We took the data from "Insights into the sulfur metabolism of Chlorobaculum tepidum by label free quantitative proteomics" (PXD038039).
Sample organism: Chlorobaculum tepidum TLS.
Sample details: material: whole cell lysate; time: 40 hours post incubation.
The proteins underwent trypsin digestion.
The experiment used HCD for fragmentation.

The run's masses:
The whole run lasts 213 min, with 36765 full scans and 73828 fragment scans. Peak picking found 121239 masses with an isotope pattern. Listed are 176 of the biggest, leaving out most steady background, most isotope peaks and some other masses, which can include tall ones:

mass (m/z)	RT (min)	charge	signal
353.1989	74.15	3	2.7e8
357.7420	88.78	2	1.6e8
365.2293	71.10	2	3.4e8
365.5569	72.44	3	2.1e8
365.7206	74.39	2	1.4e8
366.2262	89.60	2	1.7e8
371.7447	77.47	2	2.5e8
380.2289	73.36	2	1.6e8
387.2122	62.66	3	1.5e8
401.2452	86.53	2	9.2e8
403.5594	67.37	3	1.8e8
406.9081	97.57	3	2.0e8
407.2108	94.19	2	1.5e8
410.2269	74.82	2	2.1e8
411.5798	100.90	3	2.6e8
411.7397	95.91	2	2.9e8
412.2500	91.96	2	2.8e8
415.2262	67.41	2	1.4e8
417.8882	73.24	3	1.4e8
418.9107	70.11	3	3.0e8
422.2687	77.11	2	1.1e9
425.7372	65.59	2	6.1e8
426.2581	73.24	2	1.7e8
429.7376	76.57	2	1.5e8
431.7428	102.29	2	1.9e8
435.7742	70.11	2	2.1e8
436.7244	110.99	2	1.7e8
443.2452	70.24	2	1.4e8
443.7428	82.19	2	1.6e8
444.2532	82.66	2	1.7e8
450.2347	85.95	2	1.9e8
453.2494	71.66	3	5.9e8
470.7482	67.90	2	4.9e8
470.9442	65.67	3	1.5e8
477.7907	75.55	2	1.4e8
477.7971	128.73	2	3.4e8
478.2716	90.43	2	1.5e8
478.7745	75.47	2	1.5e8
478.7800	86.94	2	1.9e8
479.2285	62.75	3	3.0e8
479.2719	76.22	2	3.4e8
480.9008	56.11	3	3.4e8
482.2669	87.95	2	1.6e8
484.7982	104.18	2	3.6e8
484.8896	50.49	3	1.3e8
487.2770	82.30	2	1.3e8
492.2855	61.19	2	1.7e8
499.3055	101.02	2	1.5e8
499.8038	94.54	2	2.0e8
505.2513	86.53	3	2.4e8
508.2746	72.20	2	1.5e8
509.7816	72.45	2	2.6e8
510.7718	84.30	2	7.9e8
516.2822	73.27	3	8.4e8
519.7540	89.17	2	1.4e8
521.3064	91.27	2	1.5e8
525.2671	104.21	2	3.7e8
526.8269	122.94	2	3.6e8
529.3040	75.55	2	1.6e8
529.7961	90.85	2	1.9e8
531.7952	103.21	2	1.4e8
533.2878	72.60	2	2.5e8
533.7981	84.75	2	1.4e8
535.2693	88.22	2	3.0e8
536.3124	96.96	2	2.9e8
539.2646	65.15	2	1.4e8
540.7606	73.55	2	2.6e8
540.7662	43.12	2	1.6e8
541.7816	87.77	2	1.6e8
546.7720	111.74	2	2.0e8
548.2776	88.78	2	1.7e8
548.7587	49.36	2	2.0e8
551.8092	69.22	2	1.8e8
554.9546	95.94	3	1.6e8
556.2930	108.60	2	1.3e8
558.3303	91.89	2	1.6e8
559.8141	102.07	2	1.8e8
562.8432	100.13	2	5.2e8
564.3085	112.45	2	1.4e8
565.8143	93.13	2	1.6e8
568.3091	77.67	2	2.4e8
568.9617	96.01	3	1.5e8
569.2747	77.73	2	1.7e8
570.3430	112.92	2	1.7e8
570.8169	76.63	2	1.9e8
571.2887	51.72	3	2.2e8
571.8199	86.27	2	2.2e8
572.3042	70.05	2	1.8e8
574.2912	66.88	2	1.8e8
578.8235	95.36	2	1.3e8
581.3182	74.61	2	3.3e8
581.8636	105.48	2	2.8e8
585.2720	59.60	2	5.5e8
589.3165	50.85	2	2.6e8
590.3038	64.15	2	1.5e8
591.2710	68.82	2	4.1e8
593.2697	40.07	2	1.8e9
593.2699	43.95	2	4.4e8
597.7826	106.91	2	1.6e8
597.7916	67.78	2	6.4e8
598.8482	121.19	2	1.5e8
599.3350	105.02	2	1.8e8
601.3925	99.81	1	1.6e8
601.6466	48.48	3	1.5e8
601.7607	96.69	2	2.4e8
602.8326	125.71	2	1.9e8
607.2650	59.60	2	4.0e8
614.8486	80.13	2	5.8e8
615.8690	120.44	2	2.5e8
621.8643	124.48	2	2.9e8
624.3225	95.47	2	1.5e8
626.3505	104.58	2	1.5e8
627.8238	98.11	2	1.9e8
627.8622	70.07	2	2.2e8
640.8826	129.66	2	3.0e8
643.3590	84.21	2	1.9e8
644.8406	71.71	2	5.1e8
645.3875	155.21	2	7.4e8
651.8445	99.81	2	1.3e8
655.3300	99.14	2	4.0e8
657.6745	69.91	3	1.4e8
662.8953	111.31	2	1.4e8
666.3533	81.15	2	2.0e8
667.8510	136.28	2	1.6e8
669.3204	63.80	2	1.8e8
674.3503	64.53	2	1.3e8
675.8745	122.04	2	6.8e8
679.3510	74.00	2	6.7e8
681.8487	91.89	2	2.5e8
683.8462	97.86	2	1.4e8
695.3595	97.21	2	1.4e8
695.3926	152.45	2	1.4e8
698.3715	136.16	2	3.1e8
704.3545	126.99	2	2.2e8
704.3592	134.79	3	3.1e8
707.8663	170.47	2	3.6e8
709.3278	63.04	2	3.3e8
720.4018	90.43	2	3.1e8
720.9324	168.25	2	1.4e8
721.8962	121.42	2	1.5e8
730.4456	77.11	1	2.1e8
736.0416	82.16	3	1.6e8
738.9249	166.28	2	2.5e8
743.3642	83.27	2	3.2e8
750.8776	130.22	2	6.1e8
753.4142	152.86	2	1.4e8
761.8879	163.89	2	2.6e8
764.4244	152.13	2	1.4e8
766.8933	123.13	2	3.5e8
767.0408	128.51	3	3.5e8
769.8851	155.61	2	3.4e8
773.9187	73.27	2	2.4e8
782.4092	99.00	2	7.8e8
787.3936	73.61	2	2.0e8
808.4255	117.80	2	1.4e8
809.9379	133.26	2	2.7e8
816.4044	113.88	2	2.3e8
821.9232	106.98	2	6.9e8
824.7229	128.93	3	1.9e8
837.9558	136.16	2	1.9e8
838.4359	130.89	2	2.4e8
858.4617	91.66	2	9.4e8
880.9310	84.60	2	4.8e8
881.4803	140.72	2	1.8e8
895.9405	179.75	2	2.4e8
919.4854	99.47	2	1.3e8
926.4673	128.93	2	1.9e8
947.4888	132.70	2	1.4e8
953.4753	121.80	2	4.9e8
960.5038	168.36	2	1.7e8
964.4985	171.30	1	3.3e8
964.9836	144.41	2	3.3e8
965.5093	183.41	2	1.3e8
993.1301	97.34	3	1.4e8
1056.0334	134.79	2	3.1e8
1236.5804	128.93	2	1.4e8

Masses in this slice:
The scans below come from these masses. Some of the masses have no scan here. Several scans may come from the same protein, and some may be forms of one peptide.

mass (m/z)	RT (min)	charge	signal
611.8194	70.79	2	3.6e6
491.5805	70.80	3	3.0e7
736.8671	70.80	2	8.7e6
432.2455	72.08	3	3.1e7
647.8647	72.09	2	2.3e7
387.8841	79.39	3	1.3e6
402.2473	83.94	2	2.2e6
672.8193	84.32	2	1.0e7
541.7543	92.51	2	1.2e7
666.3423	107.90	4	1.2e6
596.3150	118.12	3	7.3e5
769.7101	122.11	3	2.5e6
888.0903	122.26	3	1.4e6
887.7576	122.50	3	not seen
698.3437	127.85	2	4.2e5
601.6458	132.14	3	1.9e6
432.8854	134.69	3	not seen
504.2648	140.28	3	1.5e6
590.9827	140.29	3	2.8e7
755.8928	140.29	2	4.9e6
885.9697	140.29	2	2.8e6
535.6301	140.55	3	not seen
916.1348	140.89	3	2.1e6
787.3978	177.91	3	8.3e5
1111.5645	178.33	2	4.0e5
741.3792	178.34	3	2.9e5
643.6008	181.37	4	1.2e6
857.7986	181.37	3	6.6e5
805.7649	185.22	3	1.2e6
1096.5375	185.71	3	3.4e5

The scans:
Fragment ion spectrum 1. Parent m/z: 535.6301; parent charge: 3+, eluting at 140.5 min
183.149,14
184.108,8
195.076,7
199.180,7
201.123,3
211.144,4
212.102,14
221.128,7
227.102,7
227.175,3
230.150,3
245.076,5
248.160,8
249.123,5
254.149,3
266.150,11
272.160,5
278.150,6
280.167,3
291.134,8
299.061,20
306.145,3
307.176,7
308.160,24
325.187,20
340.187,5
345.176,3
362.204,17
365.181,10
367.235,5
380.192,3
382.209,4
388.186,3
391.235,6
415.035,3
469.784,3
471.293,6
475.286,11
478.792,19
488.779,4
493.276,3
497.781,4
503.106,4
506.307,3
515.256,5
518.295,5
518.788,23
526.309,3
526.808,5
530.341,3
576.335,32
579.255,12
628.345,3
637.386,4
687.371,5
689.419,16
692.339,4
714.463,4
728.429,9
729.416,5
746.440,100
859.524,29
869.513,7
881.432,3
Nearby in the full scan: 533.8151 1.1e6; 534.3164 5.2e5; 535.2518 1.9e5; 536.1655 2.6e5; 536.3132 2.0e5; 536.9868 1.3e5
Ions assigned:
m/z 579.255: y6
m/z 692.339: y7
m/z 227.175: b2
m/z 687.371: b6
m/z 515.256: y6-64
m/z 628.345: y7-64
m/z 199.180: a2
Proposed peptide: LLAYPEIIIGGNM(ox)GK 90%
From: arsenite-transporting ATPase (CT0348, Q8KFH8)

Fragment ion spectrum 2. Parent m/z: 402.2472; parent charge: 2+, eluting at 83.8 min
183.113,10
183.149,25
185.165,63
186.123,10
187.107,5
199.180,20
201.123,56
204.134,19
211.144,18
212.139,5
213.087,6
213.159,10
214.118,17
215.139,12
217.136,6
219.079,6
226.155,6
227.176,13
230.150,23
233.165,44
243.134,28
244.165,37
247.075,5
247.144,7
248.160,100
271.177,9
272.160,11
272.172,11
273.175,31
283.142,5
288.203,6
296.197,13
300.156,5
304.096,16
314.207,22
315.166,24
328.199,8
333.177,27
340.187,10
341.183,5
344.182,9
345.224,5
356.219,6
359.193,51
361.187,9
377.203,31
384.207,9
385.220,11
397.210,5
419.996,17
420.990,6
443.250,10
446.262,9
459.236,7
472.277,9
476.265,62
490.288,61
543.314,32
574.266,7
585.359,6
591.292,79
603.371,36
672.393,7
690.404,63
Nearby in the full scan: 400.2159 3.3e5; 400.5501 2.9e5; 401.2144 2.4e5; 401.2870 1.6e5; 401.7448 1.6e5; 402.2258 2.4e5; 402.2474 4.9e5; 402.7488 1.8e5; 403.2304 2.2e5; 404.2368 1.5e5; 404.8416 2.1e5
Ions assigned:
m/z 248.160: y2
m/z 377.203: y3
m/z 490.288: y4
m/z 603.371: y5
m/z 690.404: y6
m/z 201.123: b2
m/z 314.207: b3
m/z 230.150: y2-18
m/z 359.193: y3-18
m/z 472.277: y4-18
m/z 585.359: y5-18
m/z 672.393: y6-18
m/z 183.113: b2-18
m/z 296.197: b3-18
m/z 344.182: LET internal
m/z 356.219: ILE internal
m/z 443.250: SILE internal
Proposed peptide: LSILETK 99%
From: arsenite-transporting ATPase (CT0348, Q8KFH8)

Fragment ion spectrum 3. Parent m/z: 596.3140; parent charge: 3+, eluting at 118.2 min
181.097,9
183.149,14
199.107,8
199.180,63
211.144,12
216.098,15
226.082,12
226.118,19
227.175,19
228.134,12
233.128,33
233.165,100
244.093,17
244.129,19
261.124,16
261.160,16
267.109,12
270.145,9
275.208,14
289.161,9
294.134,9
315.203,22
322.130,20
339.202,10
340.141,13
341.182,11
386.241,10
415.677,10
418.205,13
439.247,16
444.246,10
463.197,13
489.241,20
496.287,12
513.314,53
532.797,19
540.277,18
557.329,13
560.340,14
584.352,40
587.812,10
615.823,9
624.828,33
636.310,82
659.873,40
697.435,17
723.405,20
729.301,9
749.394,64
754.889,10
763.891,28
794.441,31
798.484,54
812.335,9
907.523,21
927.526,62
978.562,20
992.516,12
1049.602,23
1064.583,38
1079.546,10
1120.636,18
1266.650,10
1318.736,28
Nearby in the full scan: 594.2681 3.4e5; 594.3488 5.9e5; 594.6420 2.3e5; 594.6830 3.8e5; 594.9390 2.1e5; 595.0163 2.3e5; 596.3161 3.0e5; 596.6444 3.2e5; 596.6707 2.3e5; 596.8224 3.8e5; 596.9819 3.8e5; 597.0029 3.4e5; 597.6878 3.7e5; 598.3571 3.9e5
Ions assigned:
m/z 513.314: y4
m/z 584.352: y5
m/z 697.435: y6
m/z 798.484: y7
m/z 927.526: y8
m/z 1064.583: y9
m/z 532.797: y9^2
m/z 1266.650: y10
m/z 763.891: y12^2
m/z 261.160: b2
m/z 496.287: y4-17
m/z 624.828: y10-18^2
m/z 754.889: y12-18^2
m/z 233.165: a2
m/z 339.202: PQI internal
m/z 463.197: PYW(ox) internal
m/z 729.301: PYW(ox)HE internal
Proposed peptide: FLPYW(ox)HETIAPQIR 90%
From: 2,3-bisphosphoglycerate-dependent phosphoglycerate mutase (gpmA, Q8KFC8)

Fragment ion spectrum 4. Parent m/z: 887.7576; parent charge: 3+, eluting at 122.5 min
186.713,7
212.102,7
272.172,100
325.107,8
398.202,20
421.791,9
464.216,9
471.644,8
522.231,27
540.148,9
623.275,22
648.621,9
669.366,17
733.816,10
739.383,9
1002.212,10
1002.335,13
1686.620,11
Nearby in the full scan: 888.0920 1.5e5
Ions assigned:
m/z 272.172: y2
m/z 669.366: y6
m/z 522.231: b4
m/z 623.275: b5
m/z 398.202: PGKD internal
Proposed peptide: RSYDTPPPALTESDEFWPGKDPR 60%; alternatively another sequence or form 40%
From: 2,3-bisphosphoglycerate-dependent phosphoglycerate mutase (gpmA, Q8KFC8), if the peptide is right

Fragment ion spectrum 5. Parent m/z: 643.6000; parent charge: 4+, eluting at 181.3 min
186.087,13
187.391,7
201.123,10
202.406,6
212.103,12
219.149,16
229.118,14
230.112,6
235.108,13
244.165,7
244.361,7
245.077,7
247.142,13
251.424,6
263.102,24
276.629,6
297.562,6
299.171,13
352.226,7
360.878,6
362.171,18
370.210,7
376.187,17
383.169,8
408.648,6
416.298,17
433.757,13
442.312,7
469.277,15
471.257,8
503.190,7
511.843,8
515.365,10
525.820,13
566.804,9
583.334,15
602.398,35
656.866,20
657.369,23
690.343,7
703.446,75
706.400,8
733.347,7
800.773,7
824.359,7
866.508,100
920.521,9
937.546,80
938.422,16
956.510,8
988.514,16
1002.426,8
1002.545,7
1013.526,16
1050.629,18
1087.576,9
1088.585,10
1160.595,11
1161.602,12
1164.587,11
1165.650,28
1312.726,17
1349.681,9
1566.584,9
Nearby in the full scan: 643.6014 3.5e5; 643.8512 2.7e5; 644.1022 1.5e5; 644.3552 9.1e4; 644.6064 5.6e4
Ions assigned:
m/z 416.298: y3
m/z 515.365: y4
m/z 602.398: y5
m/z 703.446: y6
m/z 352.226: y6^2
m/z 866.508: y7
m/z 433.757: y7^2
m/z 937.546: y8
m/z 469.277: y8^2
m/z 1050.629: y9
m/z 525.820: y9^2
m/z 1165.650: y10
m/z 583.334: y10^2
m/z 1312.726: y11
m/z 656.866: y11^2
m/z 706.400: y12^2
m/z 230.112: b3
m/z 471.257: b5
m/z 956.510: b9
m/z 1013.526: b10
m/z 1160.595: b11
m/z 920.521: y8-17
m/z 212.103: b3-18
m/z 186.087: GQ internal
m/z 201.123: DL-28 internal
m/z 219.149: FV-28 internal
m/z 229.118: DL internal
m/z 235.108: AY internal
m/z 245.077: DE internal
m/z 247.142: FV internal
m/z 263.102: FD internal
m/z 299.171: GQL internal
m/z 362.171: VFD internal
m/z 370.210: AGQL internal
m/z 376.187: FDL internal
m/z 657.369: y11^2+i
m/z 1161.602: b11+i
Proposed peptide: TAGQLLKDEGFVFDLAYTSVLKR 99%
From: 2,3-bisphosphoglycerate-dependent phosphoglycerate mutase (gpmA, Q8KFC8)

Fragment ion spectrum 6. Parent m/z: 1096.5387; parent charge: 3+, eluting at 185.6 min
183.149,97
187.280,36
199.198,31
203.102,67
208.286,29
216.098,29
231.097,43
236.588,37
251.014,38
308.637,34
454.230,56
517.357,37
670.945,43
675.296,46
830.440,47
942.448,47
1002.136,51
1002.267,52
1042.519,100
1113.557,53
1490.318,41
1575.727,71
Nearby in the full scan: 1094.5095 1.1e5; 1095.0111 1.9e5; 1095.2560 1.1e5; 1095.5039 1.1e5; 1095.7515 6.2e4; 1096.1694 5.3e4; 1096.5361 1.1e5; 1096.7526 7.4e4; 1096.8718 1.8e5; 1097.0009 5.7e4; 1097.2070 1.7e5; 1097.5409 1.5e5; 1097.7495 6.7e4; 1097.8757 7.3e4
Ions assigned:
m/z 454.230: y4
m/z 830.440: y7
m/z 1042.519: y9
m/z 1113.557: y10
m/z 1575.727: y14
m/z 231.097: b2
m/z 203.102: a2
m/z 216.098: SQ internal
m/z 675.296: PDALYD internal
Proposed peptide: TEPIGPDALYDISQIVFGEEAPDKTFYSGK 60%; alternatively another sequence or form 40%
From: arsenite-transporting ATPase (CT0348, Q8KFH8), if the peptide is right

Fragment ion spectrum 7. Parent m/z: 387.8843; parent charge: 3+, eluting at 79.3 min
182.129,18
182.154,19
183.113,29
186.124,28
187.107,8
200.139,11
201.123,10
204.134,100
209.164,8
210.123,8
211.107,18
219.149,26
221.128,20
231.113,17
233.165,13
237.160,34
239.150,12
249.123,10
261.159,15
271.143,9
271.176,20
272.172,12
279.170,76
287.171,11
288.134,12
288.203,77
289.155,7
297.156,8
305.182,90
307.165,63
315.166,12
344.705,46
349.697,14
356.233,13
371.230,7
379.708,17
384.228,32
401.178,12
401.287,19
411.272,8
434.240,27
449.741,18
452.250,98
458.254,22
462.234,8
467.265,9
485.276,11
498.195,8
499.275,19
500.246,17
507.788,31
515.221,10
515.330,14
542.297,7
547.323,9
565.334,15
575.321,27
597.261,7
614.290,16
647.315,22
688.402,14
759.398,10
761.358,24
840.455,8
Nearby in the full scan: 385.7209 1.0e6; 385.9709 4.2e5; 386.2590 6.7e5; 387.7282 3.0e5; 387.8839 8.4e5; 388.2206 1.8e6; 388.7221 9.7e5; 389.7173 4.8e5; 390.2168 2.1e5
Ions assigned:
m/z 288.203: y2
m/z 401.287: y3
m/z 515.330: y4
m/z 759.398: y6
m/z 458.254: y7^2
m/z 507.788: y8^2
m/z 647.315: b5
m/z 761.358: b6
m/z 271.176: y2-17
m/z 307.165: y5-17^2
m/z 449.741: y7-17^2
m/z 499.275: y8-17^2
m/z 219.149: a2
m/z 401.178: RED internal
m/z 500.246: VRED internal
m/z 515.221: REDN internal
Proposed peptide: FVREDNILR 99%
From: arsenite-transporting ATPase (CT0348, Q8KFH8)

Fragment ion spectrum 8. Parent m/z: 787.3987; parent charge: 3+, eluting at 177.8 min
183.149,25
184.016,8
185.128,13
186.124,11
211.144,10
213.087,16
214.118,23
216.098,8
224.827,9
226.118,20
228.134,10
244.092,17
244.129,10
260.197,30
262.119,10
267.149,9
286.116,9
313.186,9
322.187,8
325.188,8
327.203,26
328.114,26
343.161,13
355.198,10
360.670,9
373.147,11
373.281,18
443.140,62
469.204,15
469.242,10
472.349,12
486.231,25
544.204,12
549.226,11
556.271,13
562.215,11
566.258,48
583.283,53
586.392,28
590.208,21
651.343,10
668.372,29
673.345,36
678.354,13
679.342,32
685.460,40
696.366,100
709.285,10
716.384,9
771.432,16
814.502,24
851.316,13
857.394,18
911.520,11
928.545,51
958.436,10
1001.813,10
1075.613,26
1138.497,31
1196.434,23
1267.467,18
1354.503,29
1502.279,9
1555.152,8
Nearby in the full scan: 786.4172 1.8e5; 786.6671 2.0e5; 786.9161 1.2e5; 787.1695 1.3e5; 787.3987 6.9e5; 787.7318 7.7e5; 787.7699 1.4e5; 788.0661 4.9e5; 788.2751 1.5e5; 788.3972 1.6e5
Ions assigned:
m/z 260.197: y2
m/z 373.281: y3
m/z 472.349: y4
m/z 586.392: y5
m/z 685.460: y6
m/z 814.502: y7
m/z 928.545: y8
m/z 1075.613: y9
m/z 211.144: b2
m/z 355.198: b4
m/z 469.242: b5
m/z 583.283: b6
m/z 696.366: b7
m/z 1138.497: b11
m/z 911.520: y8-17
m/z 566.258: b6-17
m/z 678.354: b7-18
m/z 679.342: b7-17
m/z 183.149: a2
m/z 327.203: a4
m/z 668.372: a7
m/z 186.124: VN-28 internal
m/z 213.087: PD internal
m/z 214.118: VN internal
m/z 216.098: NE-28 internal
m/z 228.134: NI internal
m/z 244.092: NE internal
m/z 262.119: FN internal
m/z 286.116: GNN internal
m/z 313.186: VNV internal
m/z 325.188: NIP internal
m/z 328.114: PDD internal
m/z 343.161: NEV internal
m/z 373.147: SGNN internal
m/z 443.140: PDDD internal
m/z 590.208: PDDDF internal
Proposed peptide: PLSGNNIPDDDFFNEVNVLLK 99%
From: arsenite-transporting ATPase (CT0348, Q8KFH8)

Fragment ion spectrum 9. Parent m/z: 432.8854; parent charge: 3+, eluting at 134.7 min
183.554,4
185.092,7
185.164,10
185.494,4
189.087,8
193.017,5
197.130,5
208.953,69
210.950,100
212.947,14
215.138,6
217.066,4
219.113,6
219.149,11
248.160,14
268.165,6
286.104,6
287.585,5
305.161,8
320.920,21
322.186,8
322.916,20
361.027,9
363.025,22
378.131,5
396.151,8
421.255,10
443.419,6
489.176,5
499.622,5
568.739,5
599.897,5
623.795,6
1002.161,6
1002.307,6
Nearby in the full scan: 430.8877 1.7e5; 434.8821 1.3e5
Ions assigned: nothing assigned
Proposed peptide: no reliable match

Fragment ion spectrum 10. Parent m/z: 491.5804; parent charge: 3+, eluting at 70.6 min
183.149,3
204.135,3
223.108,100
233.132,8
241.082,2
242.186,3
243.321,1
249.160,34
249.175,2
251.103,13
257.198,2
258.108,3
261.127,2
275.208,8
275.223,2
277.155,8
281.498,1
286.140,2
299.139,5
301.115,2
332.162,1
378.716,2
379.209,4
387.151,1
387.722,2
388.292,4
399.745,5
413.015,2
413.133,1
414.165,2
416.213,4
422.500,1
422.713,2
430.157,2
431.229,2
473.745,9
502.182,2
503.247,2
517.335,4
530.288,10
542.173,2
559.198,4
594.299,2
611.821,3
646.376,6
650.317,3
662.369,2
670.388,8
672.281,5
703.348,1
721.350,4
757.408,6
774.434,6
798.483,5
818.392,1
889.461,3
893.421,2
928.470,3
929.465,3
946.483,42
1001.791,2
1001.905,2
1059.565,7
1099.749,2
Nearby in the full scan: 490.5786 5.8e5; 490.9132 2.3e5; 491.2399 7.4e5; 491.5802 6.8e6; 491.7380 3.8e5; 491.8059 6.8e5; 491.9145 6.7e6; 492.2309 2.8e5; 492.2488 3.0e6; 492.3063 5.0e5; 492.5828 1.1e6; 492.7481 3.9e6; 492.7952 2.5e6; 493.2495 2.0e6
Ions assigned:
m/z 275.208: y2
m/z 388.292: y3
m/z 517.335: y4
m/z 646.376: y5
m/z 774.434: y6
m/z 387.722: y6^2
m/z 889.461: y7
m/z 946.483: y8
m/z 473.745: y8^2
m/z 1059.565: y9
m/z 530.288: y9^2
m/z 611.821: y10^2
m/z 251.103: b2
m/z 414.165: b3
m/z 257.198: y2-18
m/z 757.408: y6-17
m/z 378.716: y6-18^2
m/z 379.209: y6-17^2
m/z 928.470: y8-18
m/z 929.465: y8-17
m/z 223.108: a2
m/z 242.186: LK internal
m/z 249.160: YL-28 internal
m/z 258.108: QE internal
m/z 277.155: YL internal
m/z 286.140: LGD internal
m/z 301.115: GDQ internal
m/z 387.151: QEE internal
m/z 430.157: GDQE internal
m/z 502.182: DQEE internal
Proposed peptide: SYYLGDQEELKK 99%
From: 2,3-bisphosphoglycerate-dependent phosphoglycerate mutase (gpmA, Q8KFC8)
Probable second peptide in the scan: M(ox)IAFSPDGK/2 at m/z 491.24, with y2 204.135, b2 261.127, b3 332.162, y4 416.213, y5 503.247, y6 650.317, y7 721.350

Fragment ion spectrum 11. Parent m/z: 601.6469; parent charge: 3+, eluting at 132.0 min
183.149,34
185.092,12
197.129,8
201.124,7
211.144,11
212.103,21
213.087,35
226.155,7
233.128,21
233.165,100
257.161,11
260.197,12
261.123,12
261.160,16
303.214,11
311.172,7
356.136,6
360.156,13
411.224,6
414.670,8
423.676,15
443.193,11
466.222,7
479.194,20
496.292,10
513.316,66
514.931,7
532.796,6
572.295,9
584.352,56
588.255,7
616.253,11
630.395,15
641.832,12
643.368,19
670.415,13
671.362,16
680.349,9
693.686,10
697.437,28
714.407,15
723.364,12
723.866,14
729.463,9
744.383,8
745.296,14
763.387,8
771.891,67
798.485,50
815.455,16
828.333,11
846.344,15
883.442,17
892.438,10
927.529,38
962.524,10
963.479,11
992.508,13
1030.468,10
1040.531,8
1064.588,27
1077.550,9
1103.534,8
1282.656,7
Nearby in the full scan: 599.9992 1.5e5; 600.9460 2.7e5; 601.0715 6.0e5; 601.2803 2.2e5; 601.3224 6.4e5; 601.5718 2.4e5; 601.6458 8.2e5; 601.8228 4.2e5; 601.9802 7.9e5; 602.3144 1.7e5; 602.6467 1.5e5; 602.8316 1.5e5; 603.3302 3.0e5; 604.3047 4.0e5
Relative to scan 3, this peptide measures about 16.00 Da heavier. Shared peaks include scan 3's b2, y4, y5, y6, y7, y8, y9 and y9^2. Shifted by that mass, divided by the ion's charge: that scan's y10 to 1282.656, y12^2 to 771.891.
Ions assigned:
m/z 513.316: y4
m/z 257.161: y4^2
m/z 584.352: y5
m/z 697.437: y6
m/z 798.485: y7
m/z 927.529: y8
m/z 1064.588: y9
m/z 532.796: y9^2
m/z 1282.656: y10
m/z 641.832: y10^2
m/z 723.364: y11^2
m/z 771.891: y12^2
m/z 514.931: y12^3
m/z 261.160: b2
m/z 496.292: y4-17
m/z 233.165: a2
m/z 183.149: LP-28 internal
m/z 211.144: LP internal
m/z 233.128: PY-28 internal
m/z 261.123: PY internal
m/z 356.136: W(diox)H internal
m/z 479.194: PYW(diox) internal
m/z 616.253: PYW(diox)H internal
m/z 745.296: PYW(diox)HE internal
m/z 846.344: PYW(diox)HET internal
m/z 723.866: y11^2+i
Proposed peptide: FLPYW(diox)HETIAPQIR 90%
From: 2,3-bisphosphoglycerate-dependent phosphoglycerate mutase (gpmA, Q8KFC8)

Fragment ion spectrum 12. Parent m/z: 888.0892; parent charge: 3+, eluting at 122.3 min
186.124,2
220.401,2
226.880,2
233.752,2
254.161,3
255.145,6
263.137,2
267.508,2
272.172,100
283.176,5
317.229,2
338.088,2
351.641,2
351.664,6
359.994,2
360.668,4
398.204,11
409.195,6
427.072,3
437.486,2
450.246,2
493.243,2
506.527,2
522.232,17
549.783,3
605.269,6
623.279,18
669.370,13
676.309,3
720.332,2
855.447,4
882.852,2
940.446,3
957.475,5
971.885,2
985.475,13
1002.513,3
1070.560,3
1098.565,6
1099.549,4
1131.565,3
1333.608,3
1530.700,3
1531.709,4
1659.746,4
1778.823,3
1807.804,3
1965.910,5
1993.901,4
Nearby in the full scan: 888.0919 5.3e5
Ions assigned:
m/z 272.172: y2
m/z 669.370: y6
m/z 855.447: y7
m/z 1002.513: y8
m/z 1131.565: y9
m/z 1333.608: y11
m/z 522.232: b4
m/z 623.279: b5
m/z 720.332: b6
m/z 360.668: b6^2
m/z 409.195: b7^2
m/z 985.475: b9
m/z 493.243: b9^2
m/z 1098.565: b10
m/z 549.783: b10^2
m/z 1530.700: b14
m/z 1659.746: b15
m/z 254.161: y2-18
m/z 255.145: y2-17
m/z 605.269: b5-18
m/z 351.664: b6-18^2
m/z 957.475: a9
m/z 1070.560: a10
m/z 186.124: GK internal
m/z 283.176: PGK internal
m/z 398.204: PGKD internal
m/z 1531.709: b14+i
Proposed peptide: RSYDTPPPALTESDEFWPGKDPR picked at isotope +1 99%
From: 2,3-bisphosphoglycerate-dependent phosphoglycerate mutase (gpmA, Q8KFC8)

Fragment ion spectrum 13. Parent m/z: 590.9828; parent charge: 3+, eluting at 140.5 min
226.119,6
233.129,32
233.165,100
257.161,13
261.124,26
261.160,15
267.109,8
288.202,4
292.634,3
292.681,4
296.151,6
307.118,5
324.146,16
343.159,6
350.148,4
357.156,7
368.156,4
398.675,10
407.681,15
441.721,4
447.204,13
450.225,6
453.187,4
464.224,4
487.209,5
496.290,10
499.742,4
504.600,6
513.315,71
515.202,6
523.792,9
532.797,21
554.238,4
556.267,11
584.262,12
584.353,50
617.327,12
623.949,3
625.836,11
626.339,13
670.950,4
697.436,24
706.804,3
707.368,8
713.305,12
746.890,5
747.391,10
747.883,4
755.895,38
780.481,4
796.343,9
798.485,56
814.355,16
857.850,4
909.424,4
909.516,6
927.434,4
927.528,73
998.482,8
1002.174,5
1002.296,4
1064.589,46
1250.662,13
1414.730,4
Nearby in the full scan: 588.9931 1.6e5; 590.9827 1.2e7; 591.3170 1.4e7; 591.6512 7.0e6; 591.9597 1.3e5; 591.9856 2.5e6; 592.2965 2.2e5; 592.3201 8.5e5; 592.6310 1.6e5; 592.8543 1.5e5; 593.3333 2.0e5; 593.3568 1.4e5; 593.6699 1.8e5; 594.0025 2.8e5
Relative to scan 3, this peptide measures about 15.99 Da lighter. The peaks in common include scan 3's b2, y4, y5, y6, y7, y8, y9 and y9^2. Shifted by that mass, divided by the ion's charge: that scan's y10 to 1250.662, y12^2 to 755.895.
Ions assigned:
m/z 288.202: y2
m/z 513.315: y4
m/z 257.161: y4^2
m/z 584.353: y5
m/z 292.681: y5^2
m/z 697.436: y6
m/z 798.485: y7
m/z 927.528: y8
m/z 1064.589: y9
m/z 532.797: y9^2
m/z 1250.662: y10
m/z 625.836: y10^2
m/z 755.895: y12^2
m/z 261.160: b2
m/z 496.290: y4-17
m/z 780.481: y7-18
m/z 909.516: y8-18
m/z 523.792: y9-18^2
m/z 617.327: y10-17^2
m/z 746.890: y12-18^2
m/z 233.165: a2
m/z 226.119: PQ internal
m/z 233.129: PY-28 internal
m/z 261.124: PY internal
m/z 267.109: HE internal
m/z 296.151: WH-28 internal
m/z 324.146: WH internal
m/z 350.148: YW internal
m/z 368.156: HET internal
m/z 447.204: PYW internal
m/z 453.187: WHE internal
m/z 487.209: YWH internal
m/z 554.238: WHET internal
m/z 584.262: PYWH internal
m/z 713.305: PYWHE internal
m/z 814.355: PYWHET internal
m/z 626.339: y10^2+i
Proposed peptide: FLPYWHETIAPQIR 99%
From: 2,3-bisphosphoglycerate-dependent phosphoglycerate mutase (gpmA, Q8KFC8)

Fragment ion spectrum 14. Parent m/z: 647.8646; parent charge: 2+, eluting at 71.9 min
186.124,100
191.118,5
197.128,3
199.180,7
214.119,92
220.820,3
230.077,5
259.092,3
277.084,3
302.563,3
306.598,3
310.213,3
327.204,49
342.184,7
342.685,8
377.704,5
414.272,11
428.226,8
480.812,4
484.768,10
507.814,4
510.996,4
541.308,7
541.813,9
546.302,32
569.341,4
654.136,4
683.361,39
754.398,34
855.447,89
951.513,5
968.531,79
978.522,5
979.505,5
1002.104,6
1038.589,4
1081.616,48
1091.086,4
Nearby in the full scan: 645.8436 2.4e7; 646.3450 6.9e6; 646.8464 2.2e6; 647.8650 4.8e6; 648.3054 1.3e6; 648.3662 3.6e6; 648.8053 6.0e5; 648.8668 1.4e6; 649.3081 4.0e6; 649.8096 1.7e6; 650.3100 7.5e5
Ions assigned:
m/z 546.302: y5
m/z 683.361: y6
m/z 342.184: y6^2
m/z 754.398: y7
m/z 377.704: y7^2
m/z 855.447: y8
m/z 428.226: y8^2
m/z 968.531: y9
m/z 484.768: y9^2
m/z 1081.616: y10
m/z 541.308: y10^2
m/z 214.119: b2
m/z 327.204: b3
m/z 951.513: y9-17
m/z 186.124: a2
m/z 541.813: y10^2+i
Proposed peptide: NVIITAHGNSLR 99%
From: 2,3-bisphosphoglycerate-dependent phosphoglycerate mutase (gpmA, Q8KFC8)

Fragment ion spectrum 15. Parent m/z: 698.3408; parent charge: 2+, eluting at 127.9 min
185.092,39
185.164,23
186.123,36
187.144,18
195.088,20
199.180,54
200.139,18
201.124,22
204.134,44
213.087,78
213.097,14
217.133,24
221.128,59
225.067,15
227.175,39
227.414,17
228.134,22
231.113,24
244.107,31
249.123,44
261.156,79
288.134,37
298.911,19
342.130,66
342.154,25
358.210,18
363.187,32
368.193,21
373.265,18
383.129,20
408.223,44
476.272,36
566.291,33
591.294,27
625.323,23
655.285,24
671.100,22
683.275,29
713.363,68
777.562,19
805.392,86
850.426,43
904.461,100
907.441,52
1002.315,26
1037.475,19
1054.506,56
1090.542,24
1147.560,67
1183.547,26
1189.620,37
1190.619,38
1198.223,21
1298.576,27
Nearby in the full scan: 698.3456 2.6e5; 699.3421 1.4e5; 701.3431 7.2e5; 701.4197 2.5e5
Ions assigned:
m/z 363.187: y3
m/z 476.272: y4
m/z 904.461: y8
m/z 1090.542: y9
m/z 1147.560: y10
m/z 249.123: b2
m/z 591.294: b5
m/z 805.392: b7
m/z 231.113: b2-18
m/z 288.134: b3-18
m/z 221.128: a2
Proposed peptide: FTGWVDVDLSEK 99%
From: 2,3-bisphosphoglycerate-dependent phosphoglycerate mutase (gpmA, Q8KFC8)

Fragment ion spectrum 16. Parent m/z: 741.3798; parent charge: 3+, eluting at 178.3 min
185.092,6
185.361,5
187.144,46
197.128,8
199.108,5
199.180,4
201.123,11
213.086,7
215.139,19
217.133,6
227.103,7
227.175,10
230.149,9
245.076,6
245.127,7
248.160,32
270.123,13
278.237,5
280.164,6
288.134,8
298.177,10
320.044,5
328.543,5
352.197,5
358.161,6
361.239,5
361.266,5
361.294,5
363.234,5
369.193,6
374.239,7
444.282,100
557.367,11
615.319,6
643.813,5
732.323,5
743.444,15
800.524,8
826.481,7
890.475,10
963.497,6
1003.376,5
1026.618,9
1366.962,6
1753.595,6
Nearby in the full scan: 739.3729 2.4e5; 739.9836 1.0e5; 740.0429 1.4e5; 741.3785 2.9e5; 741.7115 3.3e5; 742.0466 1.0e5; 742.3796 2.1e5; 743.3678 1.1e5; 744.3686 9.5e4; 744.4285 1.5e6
Ions assigned:
m/z 248.160: y2
m/z 444.282: y4
m/z 557.367: y5
m/z 743.444: y6
m/z 890.475: y7
m/z 215.139: b2
m/z 230.149: y2-18
m/z 826.481: y7-64
m/z 197.128: b2-18
m/z 187.144: a2
m/z 201.123: TV internal
m/z 245.076: DE internal
m/z 270.123: WT-18 internal
m/z 280.164: PVT-18 internal
m/z 288.134: WT internal
m/z 298.177: PVT internal
m/z 358.161: LDE internal
Proposed peptide: TLWTVLDEM(ox)NLM(ox)WIPVTK 90%
From: 2,3-bisphosphoglycerate-dependent phosphoglycerate mutase (gpmA, Q8KFC8)

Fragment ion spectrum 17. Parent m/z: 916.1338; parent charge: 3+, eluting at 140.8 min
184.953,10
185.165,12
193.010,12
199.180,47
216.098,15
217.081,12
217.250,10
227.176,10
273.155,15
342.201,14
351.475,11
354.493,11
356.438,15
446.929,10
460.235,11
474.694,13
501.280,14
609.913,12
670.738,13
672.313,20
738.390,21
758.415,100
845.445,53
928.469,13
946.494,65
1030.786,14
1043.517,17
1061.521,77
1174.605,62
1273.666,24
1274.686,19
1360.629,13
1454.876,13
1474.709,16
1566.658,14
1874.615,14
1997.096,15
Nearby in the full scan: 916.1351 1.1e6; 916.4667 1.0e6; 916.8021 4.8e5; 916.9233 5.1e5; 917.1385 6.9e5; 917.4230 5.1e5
Ions assigned:
m/z 758.415: y7
m/z 845.445: y8
m/z 946.494: y9
m/z 1061.521: y10
m/z 1174.605: y11
m/z 1273.666: y12
m/z 227.176: b2
m/z 342.201: b3
m/z 1360.629: b12
m/z 1043.517: b19^2
m/z 672.313: b12-17^2
m/z 199.180: a2
m/z 216.098: SQ internal
m/z 217.081: ES internal
m/z 273.155: SGK internal
Proposed peptide: LLDESQSGKWDTIVLDTSPTGNTLR 90%
From: arsenite-transporting ATPase (CT0348, Q8KFH8)

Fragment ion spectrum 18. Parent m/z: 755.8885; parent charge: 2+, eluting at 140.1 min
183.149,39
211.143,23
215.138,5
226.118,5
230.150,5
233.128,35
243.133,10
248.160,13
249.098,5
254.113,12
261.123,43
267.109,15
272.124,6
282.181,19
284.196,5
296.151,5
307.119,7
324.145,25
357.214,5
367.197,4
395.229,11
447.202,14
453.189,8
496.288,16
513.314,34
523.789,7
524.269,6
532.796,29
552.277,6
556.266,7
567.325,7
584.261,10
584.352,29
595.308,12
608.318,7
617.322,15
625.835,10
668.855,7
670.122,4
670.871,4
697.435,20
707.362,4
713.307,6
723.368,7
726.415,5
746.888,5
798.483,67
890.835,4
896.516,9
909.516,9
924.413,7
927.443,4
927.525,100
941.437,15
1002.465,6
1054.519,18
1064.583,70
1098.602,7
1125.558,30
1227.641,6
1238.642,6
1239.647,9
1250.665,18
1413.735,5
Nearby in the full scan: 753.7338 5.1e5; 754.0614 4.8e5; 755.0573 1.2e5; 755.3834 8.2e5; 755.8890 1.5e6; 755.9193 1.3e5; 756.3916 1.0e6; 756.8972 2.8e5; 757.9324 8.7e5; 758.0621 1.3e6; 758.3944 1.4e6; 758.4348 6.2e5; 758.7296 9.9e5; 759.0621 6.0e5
Relative to scan 13, this peptide measures about 260.16 Da lighter. The two peak together, so the shorter may have broken off the longer in the ion source. Shared peaks include that scan's y5, y6, y7, y8, y9, y9^2, y10 and y10^2.
Ions assigned:
m/z 513.314: y4
m/z 584.352: y5
m/z 697.435: y6
m/z 798.483: y7
m/z 927.525: y8
m/z 1064.583: y9
m/z 532.796: y9^2
m/z 1250.665: y10
m/z 625.835: y10^2
m/z 1413.735: y11
m/z 707.362: y11^2
m/z 261.123: b2
m/z 447.202: b3
m/z 584.261: b4
m/z 713.307: b5
m/z 927.443: b7
m/z 496.288: y4-17
m/z 567.325: y5-17
m/z 909.516: y8-18
m/z 523.789: y9-18^2
m/z 617.322: y10-17^2
m/z 233.128: a2
m/z 556.266: a4
m/z 746.888: prec-18^2
m/z 215.138: TI internal
m/z 226.118: PQ internal
m/z 249.098: HE-18 internal
m/z 267.109: HE internal
m/z 282.181: IAP internal
m/z 296.151: WH-28 internal
m/z 324.145: WH internal
m/z 453.189: WHE internal
Proposed peptide: PYWHETIAPQIR 90%
From: 2,3-bisphosphoglycerate-dependent phosphoglycerate mutase (gpmA, Q8KFC8)

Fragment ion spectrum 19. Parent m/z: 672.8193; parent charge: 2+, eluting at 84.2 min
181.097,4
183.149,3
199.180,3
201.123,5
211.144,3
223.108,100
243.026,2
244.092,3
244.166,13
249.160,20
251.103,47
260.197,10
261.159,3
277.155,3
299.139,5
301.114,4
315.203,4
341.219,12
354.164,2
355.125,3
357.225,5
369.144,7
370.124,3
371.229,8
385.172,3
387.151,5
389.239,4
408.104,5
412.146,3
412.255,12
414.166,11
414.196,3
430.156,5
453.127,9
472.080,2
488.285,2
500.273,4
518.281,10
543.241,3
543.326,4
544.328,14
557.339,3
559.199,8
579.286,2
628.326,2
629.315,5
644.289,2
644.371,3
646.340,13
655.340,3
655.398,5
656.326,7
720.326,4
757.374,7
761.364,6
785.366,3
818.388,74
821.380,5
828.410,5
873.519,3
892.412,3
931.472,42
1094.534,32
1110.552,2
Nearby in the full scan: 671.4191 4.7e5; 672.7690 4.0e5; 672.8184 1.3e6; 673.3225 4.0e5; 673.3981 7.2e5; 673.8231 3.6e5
Relative to scan 10, this peptide measures about 128.10 Da lighter. Recurring here: scan 10's b2 and b3. Moved by the same mass: scan 10's y3 to 260.197 (y2 here), y4 to 389.239 (y3 here), y5 to 518.281 (y4 here), y6 to 646.340 (y5 here), y7 to 761.364 (y6 here).
Ions assigned:
m/z 260.197: y2
m/z 389.239: y3
m/z 518.281: y4
m/z 646.340: y5
m/z 761.364: y6
m/z 818.388: y7
m/z 931.472: y8
m/z 1094.534: y9
m/z 251.103: b2
m/z 414.166: b3
m/z 371.229: y3-18
m/z 500.273: y4-18
m/z 628.326: y5-18
m/z 223.108: a2
m/z 244.092: DQ internal
m/z 249.160: YL-28 internal
m/z 277.155: YL internal
m/z 301.114: GDQ internal
m/z 387.151: QEE internal
m/z 414.196: LGDQ internal
m/z 430.156: GDQE internal
Proposed peptide: SYYLGDQEELK 99%
From: 2,3-bisphosphoglycerate-dependent phosphoglycerate mutase (gpmA, Q8KFC8)

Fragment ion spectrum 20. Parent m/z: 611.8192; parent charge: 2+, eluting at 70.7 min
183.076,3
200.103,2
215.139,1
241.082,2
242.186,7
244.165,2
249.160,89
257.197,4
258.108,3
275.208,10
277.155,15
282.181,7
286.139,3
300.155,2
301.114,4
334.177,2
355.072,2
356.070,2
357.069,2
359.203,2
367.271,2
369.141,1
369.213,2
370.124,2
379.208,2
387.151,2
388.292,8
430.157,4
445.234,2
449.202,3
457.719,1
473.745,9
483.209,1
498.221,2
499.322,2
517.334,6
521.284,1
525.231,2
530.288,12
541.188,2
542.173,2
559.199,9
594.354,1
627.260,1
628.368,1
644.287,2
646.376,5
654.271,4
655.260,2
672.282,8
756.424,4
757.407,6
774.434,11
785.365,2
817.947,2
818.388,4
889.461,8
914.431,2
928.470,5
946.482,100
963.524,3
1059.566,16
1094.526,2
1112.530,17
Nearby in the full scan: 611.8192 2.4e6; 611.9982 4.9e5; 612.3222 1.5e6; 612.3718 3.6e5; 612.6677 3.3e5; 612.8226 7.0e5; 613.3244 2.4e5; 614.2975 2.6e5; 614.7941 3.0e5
Compared with scan 10, this peptide measures about 250.10 Da lighter. The two peak together, so the shorter may have broken off the longer in the ion source. Recurring here: that scan's y4, y5, y6, y7, y8, y8^2, y9 and y9^2.
Ions assigned:
m/z 275.208: y2
m/z 388.292: y3
m/z 517.334: y4
m/z 646.376: y5
m/z 774.434: y6
m/z 889.461: y7
m/z 445.234: y7^2
m/z 946.482: y8
m/z 473.745: y8^2
m/z 1059.566: y9
m/z 530.288: y9^2
m/z 277.155: b2
m/z 334.177: b3
m/z 449.202: b4
m/z 257.197: y2-18
m/z 499.322: y4-18
m/z 628.368: y5-18
m/z 756.424: y6-18
m/z 757.407: y6-17
m/z 379.208: y6-17^2
m/z 928.470: y8-18
m/z 521.284: y9-18^2
m/z 249.160: a2
m/z 242.186: LK internal
m/z 258.108: QE internal
m/z 286.139: LGD internal
m/z 301.114: GDQ internal
m/z 369.141: QEE-18 internal
m/z 387.151: QEE internal
m/z 430.157: GDQE internal
Proposed peptide: YLGDQEELKK 99%
From: 2,3-bisphosphoglycerate-dependent phosphoglycerate mutase (gpmA, Q8KFC8)

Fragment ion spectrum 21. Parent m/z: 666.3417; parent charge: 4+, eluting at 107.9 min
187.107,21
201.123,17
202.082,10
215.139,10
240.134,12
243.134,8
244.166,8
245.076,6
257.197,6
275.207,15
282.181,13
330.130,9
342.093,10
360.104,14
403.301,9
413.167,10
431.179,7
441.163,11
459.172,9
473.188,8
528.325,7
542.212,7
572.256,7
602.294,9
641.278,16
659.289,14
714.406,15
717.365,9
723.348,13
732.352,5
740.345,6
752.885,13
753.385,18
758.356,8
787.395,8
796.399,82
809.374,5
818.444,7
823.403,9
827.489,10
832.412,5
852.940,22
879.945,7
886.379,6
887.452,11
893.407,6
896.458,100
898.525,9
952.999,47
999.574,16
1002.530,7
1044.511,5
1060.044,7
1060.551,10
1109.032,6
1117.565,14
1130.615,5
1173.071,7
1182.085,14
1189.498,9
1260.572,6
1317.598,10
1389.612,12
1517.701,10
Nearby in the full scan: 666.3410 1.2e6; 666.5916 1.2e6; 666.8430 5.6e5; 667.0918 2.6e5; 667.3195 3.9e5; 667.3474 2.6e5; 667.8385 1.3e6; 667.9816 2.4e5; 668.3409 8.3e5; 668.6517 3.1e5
Ions assigned: nothing assigned
Proposed peptide: unassigned

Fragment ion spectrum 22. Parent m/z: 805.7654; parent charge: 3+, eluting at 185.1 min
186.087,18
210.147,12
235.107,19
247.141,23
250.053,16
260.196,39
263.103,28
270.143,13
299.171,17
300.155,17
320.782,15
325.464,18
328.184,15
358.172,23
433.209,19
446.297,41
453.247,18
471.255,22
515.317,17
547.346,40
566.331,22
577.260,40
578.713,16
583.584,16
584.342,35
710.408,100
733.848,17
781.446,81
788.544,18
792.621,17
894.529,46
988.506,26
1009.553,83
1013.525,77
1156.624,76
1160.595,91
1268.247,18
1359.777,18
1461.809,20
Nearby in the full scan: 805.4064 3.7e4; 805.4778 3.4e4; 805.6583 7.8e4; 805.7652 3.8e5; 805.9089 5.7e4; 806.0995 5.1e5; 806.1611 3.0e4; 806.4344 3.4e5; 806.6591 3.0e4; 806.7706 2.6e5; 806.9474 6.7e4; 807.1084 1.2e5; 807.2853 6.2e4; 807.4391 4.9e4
Compared with scan 5, this peptide measures about 156.10 Da lighter. The peaks in common include scan 5's b5, b10 and b11. Shifted by that mass: scan 5's y3 to 260.196 (y2 here), y5 to 446.297 (y4 here), y6 to 547.346 (y5 here), y7 to 710.408 (y6 here), y8 to 781.446 (y7 here).
Ions assigned:
m/z 260.196: y2
m/z 446.297: y4
m/z 547.346: y5
m/z 710.408: y6
m/z 781.446: y7
m/z 894.529: y8
m/z 1009.553: y9
m/z 1156.624: y10
m/z 358.172: b4
m/z 471.255: b5
m/z 584.342: b6
m/z 1013.525: b10
m/z 1160.595: b11
m/z 453.247: b5-18
m/z 566.331: b6-18
m/z 186.087: GQ internal
m/z 235.107: AY internal
m/z 263.103: FD internal
m/z 299.171: GQL internal
m/z 300.155: DLA internal
m/z 433.209: EGFV internal
Proposed peptide: TAGQLLKDEGFVFDLAYTSVLK 99%
From: 2,3-bisphosphoglycerate-dependent phosphoglycerate mutase (gpmA, Q8KFC8)

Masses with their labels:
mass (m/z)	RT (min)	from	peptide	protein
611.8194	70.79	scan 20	YLGDQEELKK	gpmA
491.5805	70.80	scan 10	SYYLGDQEELKK	gpmA
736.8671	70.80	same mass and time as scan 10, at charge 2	SYYLGDQEELKK	gpmA
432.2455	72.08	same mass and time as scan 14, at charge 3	NVIITAHGNSLR	gpmA
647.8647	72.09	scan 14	NVIITAHGNSLR	gpmA
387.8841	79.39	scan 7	FVREDNILR	arsenite-transporting ATPase (Q8KFH8)
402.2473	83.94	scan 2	LSILETK	arsenite-transporting ATPase (Q8KFH8)
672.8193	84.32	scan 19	SYYLGDQEELK	gpmA
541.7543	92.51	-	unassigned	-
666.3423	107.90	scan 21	unassigned	-
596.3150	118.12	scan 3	FLPYW(ox)HETIAPQIR	gpmA
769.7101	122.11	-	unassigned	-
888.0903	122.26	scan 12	RSYDTPPPALTESDEFWPGKDPR picked at isotope +1	gpmA
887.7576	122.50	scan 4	RSYDTPPPALTESDEFWPGKDPR (uncertain)	gpmA, if the peptide is right
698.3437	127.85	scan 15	FTGWVDVDLSEK	gpmA
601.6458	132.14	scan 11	FLPYW(diox)HETIAPQIR	gpmA
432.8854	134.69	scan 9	unassigned	-
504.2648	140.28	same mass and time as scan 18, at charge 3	PYWHETIAPQIR	gpmA
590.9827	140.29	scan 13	FLPYWHETIAPQIR	gpmA
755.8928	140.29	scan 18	PYWHETIAPQIR	gpmA
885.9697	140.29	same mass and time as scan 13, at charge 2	FLPYWHETIAPQIR	gpmA
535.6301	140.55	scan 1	LLAYPEIIIGGNM(ox)GK	arsenite-transporting ATPase (Q8KFH8)
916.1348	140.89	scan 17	LLDESQSGKWDTIVLDTSPTGNTLR	arsenite-transporting ATPase (Q8KFH8)
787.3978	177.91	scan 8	PLSGNNIPDDDFFNEVNVLLK	arsenite-transporting ATPase (Q8KFH8)
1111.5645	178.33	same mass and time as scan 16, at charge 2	TLWTVLDEM(ox)NLM(ox)WIPVTK	gpmA
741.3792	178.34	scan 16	TLWTVLDEM(ox)NLM(ox)WIPVTK	gpmA
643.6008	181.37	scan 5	TAGQLLKDEGFVFDLAYTSVLKR	gpmA
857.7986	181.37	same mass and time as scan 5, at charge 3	TAGQLLKDEGFVFDLAYTSVLKR	gpmA
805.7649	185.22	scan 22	TAGQLLKDEGFVFDLAYTSVLK	gpmA
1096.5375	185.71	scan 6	TEPIGPDALYDISQIVFGEEAPDKTFYSGK (uncertain)	arsenite-transporting ATPase (Q8KFH8), if the peptide is right

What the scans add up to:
- Scans 1, 2, 7, 8 and 17: 5 peptides of arsenite-transporting ATPase (CT0348, Q8KFH8). These scans cover residues 132-171, 186-206, 231-237 and 395-403 of its 436 residues. Scan 6 may belong here too.
- Scans 3, 5, 10, 11, 12, 13, 14, 15, 16, 18, 19, 20 and 22: 11 peptides of 2,3-bisphosphoglycerate-dependent phosphoglycerate mutase (gpmA, Q8KFC8). These scans cover residues 20-31, 38-60, 64-81, 115-137, 159-172, 176-187 and 225-236 of its 247 residues. Scan 4 may belong here too.